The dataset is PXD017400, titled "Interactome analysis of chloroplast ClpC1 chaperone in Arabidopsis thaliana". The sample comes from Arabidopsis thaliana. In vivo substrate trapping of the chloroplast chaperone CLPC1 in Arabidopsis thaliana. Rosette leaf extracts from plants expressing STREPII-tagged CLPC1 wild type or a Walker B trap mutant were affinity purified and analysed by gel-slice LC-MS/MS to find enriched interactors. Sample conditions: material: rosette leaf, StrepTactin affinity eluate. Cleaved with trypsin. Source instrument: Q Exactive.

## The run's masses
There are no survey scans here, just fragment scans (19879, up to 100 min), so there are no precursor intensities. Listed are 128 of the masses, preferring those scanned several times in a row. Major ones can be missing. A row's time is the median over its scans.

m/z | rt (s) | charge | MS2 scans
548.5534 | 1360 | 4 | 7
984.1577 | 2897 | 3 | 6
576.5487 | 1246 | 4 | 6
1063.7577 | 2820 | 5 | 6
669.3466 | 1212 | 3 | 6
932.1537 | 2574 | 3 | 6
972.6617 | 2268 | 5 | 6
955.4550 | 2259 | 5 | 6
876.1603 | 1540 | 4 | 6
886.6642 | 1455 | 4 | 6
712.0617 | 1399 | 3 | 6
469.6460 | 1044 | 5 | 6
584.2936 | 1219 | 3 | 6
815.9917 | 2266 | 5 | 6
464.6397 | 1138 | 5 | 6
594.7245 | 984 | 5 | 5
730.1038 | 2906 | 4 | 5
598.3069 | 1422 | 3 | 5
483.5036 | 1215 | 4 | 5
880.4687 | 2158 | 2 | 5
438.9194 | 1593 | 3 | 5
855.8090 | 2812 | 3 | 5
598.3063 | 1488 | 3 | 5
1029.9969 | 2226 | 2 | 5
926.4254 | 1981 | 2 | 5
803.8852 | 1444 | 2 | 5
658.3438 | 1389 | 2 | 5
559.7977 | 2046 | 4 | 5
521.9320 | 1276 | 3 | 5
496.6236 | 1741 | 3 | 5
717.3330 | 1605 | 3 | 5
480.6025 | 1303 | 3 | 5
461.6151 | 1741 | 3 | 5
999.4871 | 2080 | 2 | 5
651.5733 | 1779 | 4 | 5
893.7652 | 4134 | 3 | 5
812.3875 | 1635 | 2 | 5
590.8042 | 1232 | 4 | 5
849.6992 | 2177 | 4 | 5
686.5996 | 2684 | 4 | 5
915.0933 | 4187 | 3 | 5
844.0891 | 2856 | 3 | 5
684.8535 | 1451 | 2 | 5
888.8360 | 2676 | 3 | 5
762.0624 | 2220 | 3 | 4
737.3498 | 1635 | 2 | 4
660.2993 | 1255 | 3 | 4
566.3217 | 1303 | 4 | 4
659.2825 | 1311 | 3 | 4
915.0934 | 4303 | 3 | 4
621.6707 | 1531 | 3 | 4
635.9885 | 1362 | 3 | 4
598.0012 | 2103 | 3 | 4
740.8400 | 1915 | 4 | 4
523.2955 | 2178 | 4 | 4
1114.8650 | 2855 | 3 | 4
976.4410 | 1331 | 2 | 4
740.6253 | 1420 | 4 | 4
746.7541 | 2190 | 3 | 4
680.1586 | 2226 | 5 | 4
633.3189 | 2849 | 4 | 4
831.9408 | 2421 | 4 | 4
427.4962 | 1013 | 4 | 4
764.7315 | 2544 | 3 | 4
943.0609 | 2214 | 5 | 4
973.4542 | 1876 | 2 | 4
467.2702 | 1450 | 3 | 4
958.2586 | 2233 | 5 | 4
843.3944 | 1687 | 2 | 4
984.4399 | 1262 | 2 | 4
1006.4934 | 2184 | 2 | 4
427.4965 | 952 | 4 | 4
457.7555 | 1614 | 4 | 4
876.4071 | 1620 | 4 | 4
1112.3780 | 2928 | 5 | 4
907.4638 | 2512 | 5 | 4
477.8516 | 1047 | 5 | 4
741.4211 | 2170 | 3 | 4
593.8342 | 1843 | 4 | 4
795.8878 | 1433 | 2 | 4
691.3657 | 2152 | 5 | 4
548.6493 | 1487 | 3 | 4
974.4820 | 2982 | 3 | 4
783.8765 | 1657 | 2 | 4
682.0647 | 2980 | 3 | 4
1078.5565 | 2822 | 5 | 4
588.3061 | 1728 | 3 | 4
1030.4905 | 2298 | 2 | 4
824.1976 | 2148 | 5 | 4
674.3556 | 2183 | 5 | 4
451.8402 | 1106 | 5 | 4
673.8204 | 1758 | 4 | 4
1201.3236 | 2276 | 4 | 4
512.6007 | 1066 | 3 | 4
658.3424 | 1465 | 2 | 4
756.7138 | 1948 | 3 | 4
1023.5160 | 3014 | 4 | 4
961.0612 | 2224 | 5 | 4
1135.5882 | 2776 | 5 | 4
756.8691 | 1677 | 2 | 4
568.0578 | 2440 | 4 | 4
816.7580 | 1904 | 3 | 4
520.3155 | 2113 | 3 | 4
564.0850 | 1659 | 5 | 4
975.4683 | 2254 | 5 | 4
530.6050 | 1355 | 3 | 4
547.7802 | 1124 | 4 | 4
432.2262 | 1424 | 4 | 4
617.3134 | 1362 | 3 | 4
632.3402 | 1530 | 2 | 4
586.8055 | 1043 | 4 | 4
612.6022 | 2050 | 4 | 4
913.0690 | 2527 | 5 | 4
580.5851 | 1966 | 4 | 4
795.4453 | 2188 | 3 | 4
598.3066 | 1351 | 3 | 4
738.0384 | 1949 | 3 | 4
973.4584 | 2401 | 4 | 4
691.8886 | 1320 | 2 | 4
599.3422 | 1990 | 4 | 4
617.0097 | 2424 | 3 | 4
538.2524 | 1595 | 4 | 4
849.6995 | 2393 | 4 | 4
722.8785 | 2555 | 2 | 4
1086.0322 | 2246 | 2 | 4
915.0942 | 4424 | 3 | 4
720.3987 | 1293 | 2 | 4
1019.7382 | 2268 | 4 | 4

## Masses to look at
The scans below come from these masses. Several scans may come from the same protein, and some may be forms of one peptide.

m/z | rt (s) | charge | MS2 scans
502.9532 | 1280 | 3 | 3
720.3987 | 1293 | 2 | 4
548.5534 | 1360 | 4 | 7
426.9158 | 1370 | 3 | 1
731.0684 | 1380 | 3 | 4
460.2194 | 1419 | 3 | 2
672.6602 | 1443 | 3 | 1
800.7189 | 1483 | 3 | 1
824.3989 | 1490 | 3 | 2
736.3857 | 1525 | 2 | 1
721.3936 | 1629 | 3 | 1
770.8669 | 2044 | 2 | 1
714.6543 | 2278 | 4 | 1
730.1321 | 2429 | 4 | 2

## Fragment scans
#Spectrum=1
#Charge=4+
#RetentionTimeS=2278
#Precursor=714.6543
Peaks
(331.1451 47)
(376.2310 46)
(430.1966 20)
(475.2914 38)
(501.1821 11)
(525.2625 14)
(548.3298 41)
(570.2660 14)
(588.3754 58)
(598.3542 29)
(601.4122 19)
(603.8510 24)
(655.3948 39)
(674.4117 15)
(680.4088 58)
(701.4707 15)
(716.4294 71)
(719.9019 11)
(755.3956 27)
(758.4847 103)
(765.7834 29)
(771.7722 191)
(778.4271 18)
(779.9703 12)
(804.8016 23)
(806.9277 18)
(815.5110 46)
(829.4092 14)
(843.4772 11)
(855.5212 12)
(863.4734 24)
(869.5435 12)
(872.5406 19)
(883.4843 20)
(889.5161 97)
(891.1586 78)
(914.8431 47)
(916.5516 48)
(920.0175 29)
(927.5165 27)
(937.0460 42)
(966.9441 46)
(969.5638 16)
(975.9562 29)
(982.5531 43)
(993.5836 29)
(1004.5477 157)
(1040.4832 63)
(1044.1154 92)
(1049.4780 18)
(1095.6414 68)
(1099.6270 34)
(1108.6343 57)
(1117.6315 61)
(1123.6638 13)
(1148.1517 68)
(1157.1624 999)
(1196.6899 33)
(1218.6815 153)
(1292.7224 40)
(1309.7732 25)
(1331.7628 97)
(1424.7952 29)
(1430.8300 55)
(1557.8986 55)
Proposed peptide: IASGDVPETIEGKKVITLDMGLLVAGTK, probability 99%
Assignments: y5 (475.2914); b6-H2O (525.2625); y6 (588.3754); y8 (758.4847); y22+++ (771.7722); y15++ (779.9703); y23+++ (804.8016); y9 (889.5161); y26+++ (891.1586); y27+++ (914.8431); y18++ (937.0460); y19++ (993.5836); y10 (1004.5477); y20++ (1044.1154); y11-H2O (1099.6270); y21++ (1108.6343); y11 (1117.6315); y22-H2O++ (1148.1517); y22++ (1157.1624); y12 (1218.6815); y25++ (1292.7224); y13 (1331.7628); y14 (1430.8300)

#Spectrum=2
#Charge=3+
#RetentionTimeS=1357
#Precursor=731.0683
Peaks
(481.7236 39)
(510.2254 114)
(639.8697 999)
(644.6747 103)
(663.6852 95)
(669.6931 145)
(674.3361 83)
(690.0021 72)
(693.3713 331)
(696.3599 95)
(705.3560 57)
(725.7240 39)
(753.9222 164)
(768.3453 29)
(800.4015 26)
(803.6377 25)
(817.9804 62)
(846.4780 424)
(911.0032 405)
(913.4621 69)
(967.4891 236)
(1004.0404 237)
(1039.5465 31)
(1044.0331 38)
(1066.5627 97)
Proposed peptide: LAE[Carbamidomethyl]EGKLDPVVGRQPQIER, probability 40%; something unlisted, probability 60%
Assignments: y11++ (639.8697); y17+++ (669.6931); y18+++ (693.3713); y13++ (753.9222); y14++ (817.9804); y15++ (846.4780); y16++ (911.0032); b8 (913.4621); y17++ (1004.0404); y18++ (1039.5465)

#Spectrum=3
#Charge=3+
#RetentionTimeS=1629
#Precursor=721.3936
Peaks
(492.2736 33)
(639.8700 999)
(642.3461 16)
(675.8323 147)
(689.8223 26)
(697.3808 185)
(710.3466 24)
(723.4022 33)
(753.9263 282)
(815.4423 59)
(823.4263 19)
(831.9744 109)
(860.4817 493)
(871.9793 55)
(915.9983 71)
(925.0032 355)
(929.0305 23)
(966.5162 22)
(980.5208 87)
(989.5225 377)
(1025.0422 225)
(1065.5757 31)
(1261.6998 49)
Proposed peptide: LAEEGK[Formyl]LDPVVGRQPQIER, probability 90%
Assignments: y8++ (492.2736); y11++ (639.8700); y12++ (697.3808); y13++ (753.9263); y14++ (831.9744); y15++ (860.4817); y16-H2O++ (915.9983); y16++ (925.0032); y8-NH3 (966.5162); y17-H2O++ (980.5208); y17++ (989.5225); y18++ (1025.0422); y9-NH3 (1065.5757); y11-NH3 (1261.6998)

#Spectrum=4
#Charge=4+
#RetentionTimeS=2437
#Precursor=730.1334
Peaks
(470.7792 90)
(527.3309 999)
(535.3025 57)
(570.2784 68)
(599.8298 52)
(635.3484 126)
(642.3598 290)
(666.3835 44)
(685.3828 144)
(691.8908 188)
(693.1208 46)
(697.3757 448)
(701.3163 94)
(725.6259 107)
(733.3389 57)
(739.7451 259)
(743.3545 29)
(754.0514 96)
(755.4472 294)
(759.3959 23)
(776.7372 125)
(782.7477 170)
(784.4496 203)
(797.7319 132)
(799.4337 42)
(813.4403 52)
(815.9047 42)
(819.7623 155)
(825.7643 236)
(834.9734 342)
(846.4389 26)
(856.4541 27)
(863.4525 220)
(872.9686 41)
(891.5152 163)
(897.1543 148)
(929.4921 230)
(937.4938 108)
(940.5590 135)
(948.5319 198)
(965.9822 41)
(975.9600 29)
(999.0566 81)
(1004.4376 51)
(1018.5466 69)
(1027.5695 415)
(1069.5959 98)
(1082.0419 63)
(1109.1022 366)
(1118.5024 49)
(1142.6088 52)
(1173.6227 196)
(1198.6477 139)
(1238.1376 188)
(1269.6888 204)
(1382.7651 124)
Proposed peptide: MPTLEEYGTNLTK[Carbamidomethyl]LAEEGKLDPVVGR, probability 90%
Assignments: y9++ (470.7792); y5 (527.3309); y10++ (535.3025); int(PTLEE) (570.2784); y11++ (599.8298); y12++ (635.3484); y6 (642.3598); y18+++ (666.3835); y19+++ (685.3828); y13++ (691.8908); y25++++ (697.3757); b6 (701.3163); parent-H2O++++ (725.6259); int(PTLEEY) (733.3389); y20+++ (739.7451); y7 (755.4472); b20+++ (759.3959); y21+++ (782.7477); y14++ (784.4496); b21+++ (797.7319); b14-H2O++ (815.9047); y22+++ (825.7643); y15++ (834.9734); y23+++ (863.4525); y16++ (891.5152); y24+++ (897.1543); y25+++ (929.4921); y9 (940.5590); y17++ (948.5319); y18++ (999.0566); b9-H2O (1004.4376); y19-H2O++ (1018.5466); y19++ (1027.5695); y10 (1069.5959); b19++ (1082.0419); y20++ (1109.1022); b10-H2O (1118.5024); y21++ (1173.6227); y11 (1198.6477); y22++ (1238.1376); y12 (1269.6888); y13 (1382.7651)

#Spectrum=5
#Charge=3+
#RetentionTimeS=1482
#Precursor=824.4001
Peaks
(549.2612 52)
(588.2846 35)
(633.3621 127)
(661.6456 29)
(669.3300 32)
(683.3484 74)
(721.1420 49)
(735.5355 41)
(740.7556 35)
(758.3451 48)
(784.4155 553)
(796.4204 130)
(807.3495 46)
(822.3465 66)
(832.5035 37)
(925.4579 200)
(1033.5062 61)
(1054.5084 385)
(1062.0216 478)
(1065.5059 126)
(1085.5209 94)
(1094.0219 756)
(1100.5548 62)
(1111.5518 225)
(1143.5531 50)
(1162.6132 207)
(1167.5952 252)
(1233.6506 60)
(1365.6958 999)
Proposed peptide: ANVGGGSSSNKM[Oxidation]PTLEEYGTNLTK, probability 90%
Assignments: y6 (633.3621); y12++ (683.3484); y7 (796.4204); y8 (925.4579); y20-CH4SO++ (1033.5062); y9 (1054.5084); y21-CH4SO++ (1062.0216); y20++ (1065.5059); y21-NH3++ (1085.5209); y21++ (1094.0219); y22-CH4SO++ (1111.5518); y22++ (1143.5531); y10 (1167.5952); y12 (1365.6958)

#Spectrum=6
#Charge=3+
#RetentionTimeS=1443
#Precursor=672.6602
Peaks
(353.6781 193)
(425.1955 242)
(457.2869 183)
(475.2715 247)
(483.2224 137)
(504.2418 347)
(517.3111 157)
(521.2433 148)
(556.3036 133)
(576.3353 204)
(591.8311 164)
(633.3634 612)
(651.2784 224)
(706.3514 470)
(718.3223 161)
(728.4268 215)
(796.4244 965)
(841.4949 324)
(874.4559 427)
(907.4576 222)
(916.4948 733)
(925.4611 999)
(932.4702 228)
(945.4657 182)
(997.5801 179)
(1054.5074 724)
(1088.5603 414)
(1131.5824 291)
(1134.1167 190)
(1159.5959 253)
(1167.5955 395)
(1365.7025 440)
Compared with scan 5, the neutral mass is about 455.22 Da lighter. The peaks in common include that scan's y6, y7, y8, y9, y10 and y12.
Proposed peptide: SSSNKM[Oxidation]PTLEEYGTNLTK, probability 90%
Assignments: b8++ (425.1955); b5 (504.2418); y5 (576.3353); y6 (633.3634); b6 (651.2784); y7 (796.4244); y8-H2O (907.4576); y8 (925.4611); y9 (1054.5074); y10 (1167.5955); y12 (1365.7025)

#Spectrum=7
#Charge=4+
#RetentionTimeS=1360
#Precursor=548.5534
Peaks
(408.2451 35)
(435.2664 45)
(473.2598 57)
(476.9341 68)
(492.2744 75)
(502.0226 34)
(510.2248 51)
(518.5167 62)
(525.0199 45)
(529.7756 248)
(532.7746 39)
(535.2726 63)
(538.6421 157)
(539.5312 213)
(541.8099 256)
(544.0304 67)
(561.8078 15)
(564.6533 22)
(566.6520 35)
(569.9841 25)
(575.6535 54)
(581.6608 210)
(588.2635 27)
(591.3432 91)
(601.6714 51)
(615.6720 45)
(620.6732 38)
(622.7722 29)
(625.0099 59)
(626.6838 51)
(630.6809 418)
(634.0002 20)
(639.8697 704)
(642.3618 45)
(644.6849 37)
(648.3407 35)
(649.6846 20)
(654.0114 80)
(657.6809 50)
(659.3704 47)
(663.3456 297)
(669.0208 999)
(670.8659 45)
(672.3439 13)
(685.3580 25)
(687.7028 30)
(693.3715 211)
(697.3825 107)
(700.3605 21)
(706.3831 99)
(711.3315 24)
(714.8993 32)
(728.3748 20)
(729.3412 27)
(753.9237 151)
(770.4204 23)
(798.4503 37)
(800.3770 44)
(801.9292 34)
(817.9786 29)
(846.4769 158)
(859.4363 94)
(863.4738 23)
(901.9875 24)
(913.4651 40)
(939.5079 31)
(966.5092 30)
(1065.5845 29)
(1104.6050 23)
Proposed peptide: LAEE[Carbamidomethyl]GKLDPVVGRQPQIER, probability 30%; LAEEGK[Carbamidomethyl]LDPVVGRQPQIER, probability 15%; [Carbamidomethyl]-LAEEGKLDPVVGRQPQIER, probability 15%; LAE[Carbamidomethyl]EGKLDPVVGRQPQIER, probability 15%; something unlisted, probability 25%
Assignments for the leading candidate: y8++ (492.2744); y9++ (541.8099); y15+++ (564.6533); y10++ (591.3432); y16+++ (626.6838); y11++ (639.8697); y5 (642.3618); b6 (685.3580); y18+++ (693.3715); y12++ (697.3825); y13++ (753.9237); y6 (770.4204); b7 (798.4503); y14++ (817.9786); y15++ (846.4769); b8 (913.4651); y16++ (939.5079); y8-NH3 (966.5092); y9-NH3 (1065.5845)

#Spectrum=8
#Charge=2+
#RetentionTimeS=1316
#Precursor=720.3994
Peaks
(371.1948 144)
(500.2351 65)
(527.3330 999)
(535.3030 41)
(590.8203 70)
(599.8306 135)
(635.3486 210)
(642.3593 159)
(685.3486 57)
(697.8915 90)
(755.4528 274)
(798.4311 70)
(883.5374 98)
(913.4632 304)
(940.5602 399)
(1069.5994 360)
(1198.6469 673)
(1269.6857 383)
Against scan 4, the neutral mass is about 1477.72 Da lighter. Recurring here: that scan's y7, y9, y10, y10++, y11, y11++, y12 and y12++.
Proposed peptide: [Carbamidomethyl]-LAEEGKLDPVVGR, probability 90%
Assignments: b3 (371.1948); b4 (500.2351); y5 (527.3330); y10++ (535.3030); y11-H2O++ (590.8203); y11++ (599.8306); y12++ (635.3486); y6 (642.3593); b6 (685.3486); y7 (755.4528); b7 (798.4311); y8 (883.5374); b8 (913.4632); y9 (940.5602); y10 (1069.5994); y11 (1198.6469); y12 (1269.6857)

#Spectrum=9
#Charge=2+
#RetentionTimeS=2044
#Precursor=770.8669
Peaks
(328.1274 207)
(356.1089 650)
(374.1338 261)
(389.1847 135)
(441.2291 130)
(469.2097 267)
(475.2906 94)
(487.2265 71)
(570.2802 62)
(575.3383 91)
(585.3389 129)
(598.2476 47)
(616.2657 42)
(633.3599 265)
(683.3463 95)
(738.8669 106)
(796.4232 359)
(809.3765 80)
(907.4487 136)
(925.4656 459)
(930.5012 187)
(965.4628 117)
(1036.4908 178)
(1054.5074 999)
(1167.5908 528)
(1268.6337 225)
Against scan 6, this peptide measures about 475.24 Da lighter. The peaks in common include that scan's y6, y7, y8, y9 and y10.
Proposed peptide: [Formyl]-M[Oxidation]PTLEEYGTNLTK, probability 90%
Assignments: b3 (374.1338); b4-H2O (469.2097); y4 (475.2906); b4 (487.2265); int(PTLEE) (570.2802); b5-H2O (598.2476); b5 (616.2657); y6 (633.3599); y12++ (683.3463); parent-CH4SO++ (738.8669); y7 (796.4232); y8-H2O (907.4487); y8 (925.4656); y9-H2O (1036.4908); y9 (1054.5074); y10 (1167.5908); y11 (1268.6337)

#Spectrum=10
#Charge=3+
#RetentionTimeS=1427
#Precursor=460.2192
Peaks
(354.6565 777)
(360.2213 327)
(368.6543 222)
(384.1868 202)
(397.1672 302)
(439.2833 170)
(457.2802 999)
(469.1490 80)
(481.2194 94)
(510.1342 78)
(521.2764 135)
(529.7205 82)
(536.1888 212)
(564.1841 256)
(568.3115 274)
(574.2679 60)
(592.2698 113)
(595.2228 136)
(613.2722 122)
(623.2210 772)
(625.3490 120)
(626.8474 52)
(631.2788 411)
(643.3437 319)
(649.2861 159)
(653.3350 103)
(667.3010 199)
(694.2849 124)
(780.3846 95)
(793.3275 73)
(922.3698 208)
Proposed peptide: no reliable match

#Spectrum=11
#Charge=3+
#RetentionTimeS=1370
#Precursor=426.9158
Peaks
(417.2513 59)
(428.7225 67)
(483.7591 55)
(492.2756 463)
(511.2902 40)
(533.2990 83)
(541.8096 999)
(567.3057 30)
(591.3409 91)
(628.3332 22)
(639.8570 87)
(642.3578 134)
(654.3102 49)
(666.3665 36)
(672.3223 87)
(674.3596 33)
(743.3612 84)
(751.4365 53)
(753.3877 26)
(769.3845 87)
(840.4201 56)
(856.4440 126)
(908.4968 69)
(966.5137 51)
Proposed peptide: PVVGRQPQIER, probability 99%
Assignments: y3 (417.2513); y8-NH3++ (483.7591); y8++ (492.2756); y9-NH3++ (533.2990); y9++ (541.8096); y10++ (591.3409); y5 (642.3578); y6-NH3 (753.3877); y7-H2O (908.4968); y8-NH3 (966.5137)

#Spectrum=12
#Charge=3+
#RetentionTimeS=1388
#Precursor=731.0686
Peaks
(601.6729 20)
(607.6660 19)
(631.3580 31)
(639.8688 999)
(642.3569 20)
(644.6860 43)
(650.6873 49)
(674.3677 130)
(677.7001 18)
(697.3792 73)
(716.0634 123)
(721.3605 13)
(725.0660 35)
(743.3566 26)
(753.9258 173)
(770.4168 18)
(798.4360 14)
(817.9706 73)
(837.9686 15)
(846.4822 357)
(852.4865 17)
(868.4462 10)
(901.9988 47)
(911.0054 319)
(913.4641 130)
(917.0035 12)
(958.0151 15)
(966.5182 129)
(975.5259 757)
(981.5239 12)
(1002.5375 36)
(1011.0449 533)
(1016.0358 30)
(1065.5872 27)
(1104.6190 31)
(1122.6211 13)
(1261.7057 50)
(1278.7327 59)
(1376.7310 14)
Relative to scan 3, the neutral mass is about 29.02 Da heavier. Recurring here: that scan's y11++, y12++ and y13++. Shifted by that mass, divided by the ion's charge: scan 3's y14++ to 846.4822 (y15++ here).
Proposed peptide: [Carbamidomethyl]-LAEEGKLDPVVGRQPQIER, probability 85%; something unlisted, probability 15%
Assignments: y11-NH3++ (631.3580); y11++ (639.8688); y5 (642.3569); y17+++ (650.6873); y18+++ (674.3677); y12++ (697.3792); parent-H2O+++ (725.0660); y13++ (753.9258); y6 (770.4168); b7 (798.4360); y14++ (817.9706); y15-NH3++ (837.9686); y15++ (846.4822); y16-H2O++ (901.9988); y16++ (911.0054); b8 (913.4641); y8-NH3 (966.5182); y17++ (975.5259); y18-NH3++ (1002.5375); y18++ (1011.0449); y9-NH3 (1065.5872); y11-NH3 (1261.7057); y11 (1278.7327); y12-NH3 (1376.7310)

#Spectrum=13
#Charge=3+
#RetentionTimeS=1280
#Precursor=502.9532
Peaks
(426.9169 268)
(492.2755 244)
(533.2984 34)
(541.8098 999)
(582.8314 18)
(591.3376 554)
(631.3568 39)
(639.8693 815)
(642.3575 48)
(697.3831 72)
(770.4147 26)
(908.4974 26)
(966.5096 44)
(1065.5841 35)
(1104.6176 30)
Against scan 11, the neutral mass is about 228.11 Da heavier. The peaks in common include that scan's y5, y8++, y9++ and y10++.
Proposed peptide: LDPVVGRQPQIER, probability 99%
Assignments: y11+++ (426.9169); y8++ (492.2755); y9-NH3++ (533.2984); y9++ (541.8098); y10-NH3++ (582.8314); y10++ (591.3376); y11-NH3++ (631.3568); y11++ (639.8693); y5 (642.3575); y12++ (697.3831); y6 (770.4147); y7-H2O (908.4974); y8-NH3 (966.5096); y9-NH3 (1065.5841)

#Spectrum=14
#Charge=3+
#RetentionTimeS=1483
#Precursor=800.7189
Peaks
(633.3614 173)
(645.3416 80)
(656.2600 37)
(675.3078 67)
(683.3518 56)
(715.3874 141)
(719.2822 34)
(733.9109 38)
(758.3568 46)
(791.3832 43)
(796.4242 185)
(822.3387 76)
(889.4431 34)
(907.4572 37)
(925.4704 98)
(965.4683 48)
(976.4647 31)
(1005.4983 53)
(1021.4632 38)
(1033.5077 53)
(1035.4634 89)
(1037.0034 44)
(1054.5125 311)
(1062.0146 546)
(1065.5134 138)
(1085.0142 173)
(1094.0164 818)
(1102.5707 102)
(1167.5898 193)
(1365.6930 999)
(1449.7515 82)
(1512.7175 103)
Relative to scan 5, the neutral mass is about 71.04 Da lighter. The peaks in common include scan 5's y7, y8, y9, y10, y12, y12++, y20++ and y21++.
Proposed peptide: NVGGGSSSNKM[Oxidation]PTLEEYGTNLTK, probability 90%
Assignments: y6 (633.3614); y12++ (683.3518); y7 (796.4242); y8-H2O (907.4572); y8 (925.4704); y20-CH4SO++ (1033.5077); b11 (1035.4634); y19++ (1037.0034); y9 (1054.5125); y20++ (1065.5134); y21-H2O++ (1085.0142); y21++ (1094.0164); y10 (1167.5898); y12 (1365.6930); y13 (1512.7175)

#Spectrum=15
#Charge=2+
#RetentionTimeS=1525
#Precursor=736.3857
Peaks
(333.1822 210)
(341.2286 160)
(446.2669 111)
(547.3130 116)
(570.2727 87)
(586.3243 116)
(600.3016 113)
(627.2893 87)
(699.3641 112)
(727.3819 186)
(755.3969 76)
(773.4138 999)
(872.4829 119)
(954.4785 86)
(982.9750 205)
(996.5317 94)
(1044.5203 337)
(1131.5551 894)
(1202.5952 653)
Proposed peptide: RIASGDVPETIEGK, probability 90%
Assignments: y3 (333.1822); b3 (341.2286); y4 (446.2669); y5 (547.3130); b6 (600.3016); parent-H2O++ (727.3819); y7-H2O (755.3969); y7 (773.4138); y8 (872.4829); y10 (1044.5203); y11 (1131.5551); y12 (1202.5952)

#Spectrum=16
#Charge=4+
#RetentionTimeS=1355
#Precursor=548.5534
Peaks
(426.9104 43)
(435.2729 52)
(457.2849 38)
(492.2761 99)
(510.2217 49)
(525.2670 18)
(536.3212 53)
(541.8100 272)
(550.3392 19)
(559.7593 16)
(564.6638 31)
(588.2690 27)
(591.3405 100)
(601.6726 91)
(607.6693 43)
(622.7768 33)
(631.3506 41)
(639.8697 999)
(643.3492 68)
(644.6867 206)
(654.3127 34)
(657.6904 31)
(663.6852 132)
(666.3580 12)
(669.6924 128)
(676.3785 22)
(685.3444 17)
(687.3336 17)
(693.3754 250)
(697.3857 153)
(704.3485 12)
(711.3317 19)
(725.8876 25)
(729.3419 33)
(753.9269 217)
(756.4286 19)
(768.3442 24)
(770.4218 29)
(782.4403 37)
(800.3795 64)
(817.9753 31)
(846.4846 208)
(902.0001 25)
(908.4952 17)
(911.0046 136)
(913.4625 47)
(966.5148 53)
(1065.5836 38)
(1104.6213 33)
Proposed peptide: [Carbamidomethyl]-LAEEGKLDPVVGRQPQIER, probability 35%; LAE[Carbamidomethyl]EGKLDPVVGRQPQIER, probability 30%; something unlisted, probability 35%
Assignments for the leading candidate: y11+++ (426.9104); y8++ (492.2761); y9++ (541.8100); y15+++ (564.6638); y10++ (591.3405); y16+++ (607.6693); y11-NH3++ (631.3506); y11++ (639.8697); b6 (685.3444); y12++ (697.3857); y13++ (753.9269); y6 (770.4218); y14++ (817.9753); y15++ (846.4846); y16-H2O++ (902.0001); y7-H2O (908.4952); y16++ (911.0046); b8 (913.4625); y8-NH3 (966.5148); y9-NH3 (1065.5836)

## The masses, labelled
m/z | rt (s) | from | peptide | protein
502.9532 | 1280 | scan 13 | LDPVVGRQPQIER | CLPC1 (or a close relative)
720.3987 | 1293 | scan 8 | [Carbamidomethyl]-LAEEGKLDPVVGR | CLPC1 (or a close relative)
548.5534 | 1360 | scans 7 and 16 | [Carbamidomethyl]-LAEEGKLDPVVGRQPQIER (only a guess) | CLPC1 (or a close relative), if the peptide is right
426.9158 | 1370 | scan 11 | PVVGRQPQIER | CLPC1 (or a close relative)
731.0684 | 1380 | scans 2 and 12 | [Carbamidomethyl]-LAEEGKLDPVVGRQPQIER | CLPC1 (or a close relative)
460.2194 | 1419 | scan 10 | unknown | -
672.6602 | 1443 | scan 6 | SSSNKM[Oxidation]PTLEEYGTNLTK | CLPC1
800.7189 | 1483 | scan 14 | NVGGGSSSNKM[Oxidation]PTLEEYGTNLTK | CLPC1
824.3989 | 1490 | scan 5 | ANVGGGSSSNKM[Oxidation]PTLEEYGTNLTK | CLPC1
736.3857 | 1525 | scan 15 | RIASGDVPETIEGK | CLPC1 (or a close relative)
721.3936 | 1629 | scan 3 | LAEEGK[Formyl]LDPVVGRQPQIER | CLPC1 (or a close relative)
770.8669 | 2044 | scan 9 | [Formyl]-M[Oxidation]PTLEEYGTNLTK | CLPC1 (or a close relative)
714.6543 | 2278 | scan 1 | IASGDVPETIEGKKVITLDMGLLVAGTK | CLPC1
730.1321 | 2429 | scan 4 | MPTLEEYGTNLTK[Carbamidomethyl]LAEEGKLDPVVGR | CLPC1 (or a close relative)

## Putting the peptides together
- Scans 1, 3, 4, 5, 6, 8, 9, 11, 12, 13, 14 and 15: 11 peptides of Chaperone protein ClpC1, chloroplastic (CLPC1, Q9FI56). These scans cover residues 243-285 and 318-346 of its 929 residues. 7 of the peptides could also come from a close relative. Scans 2, 7 and 16 may belong here too.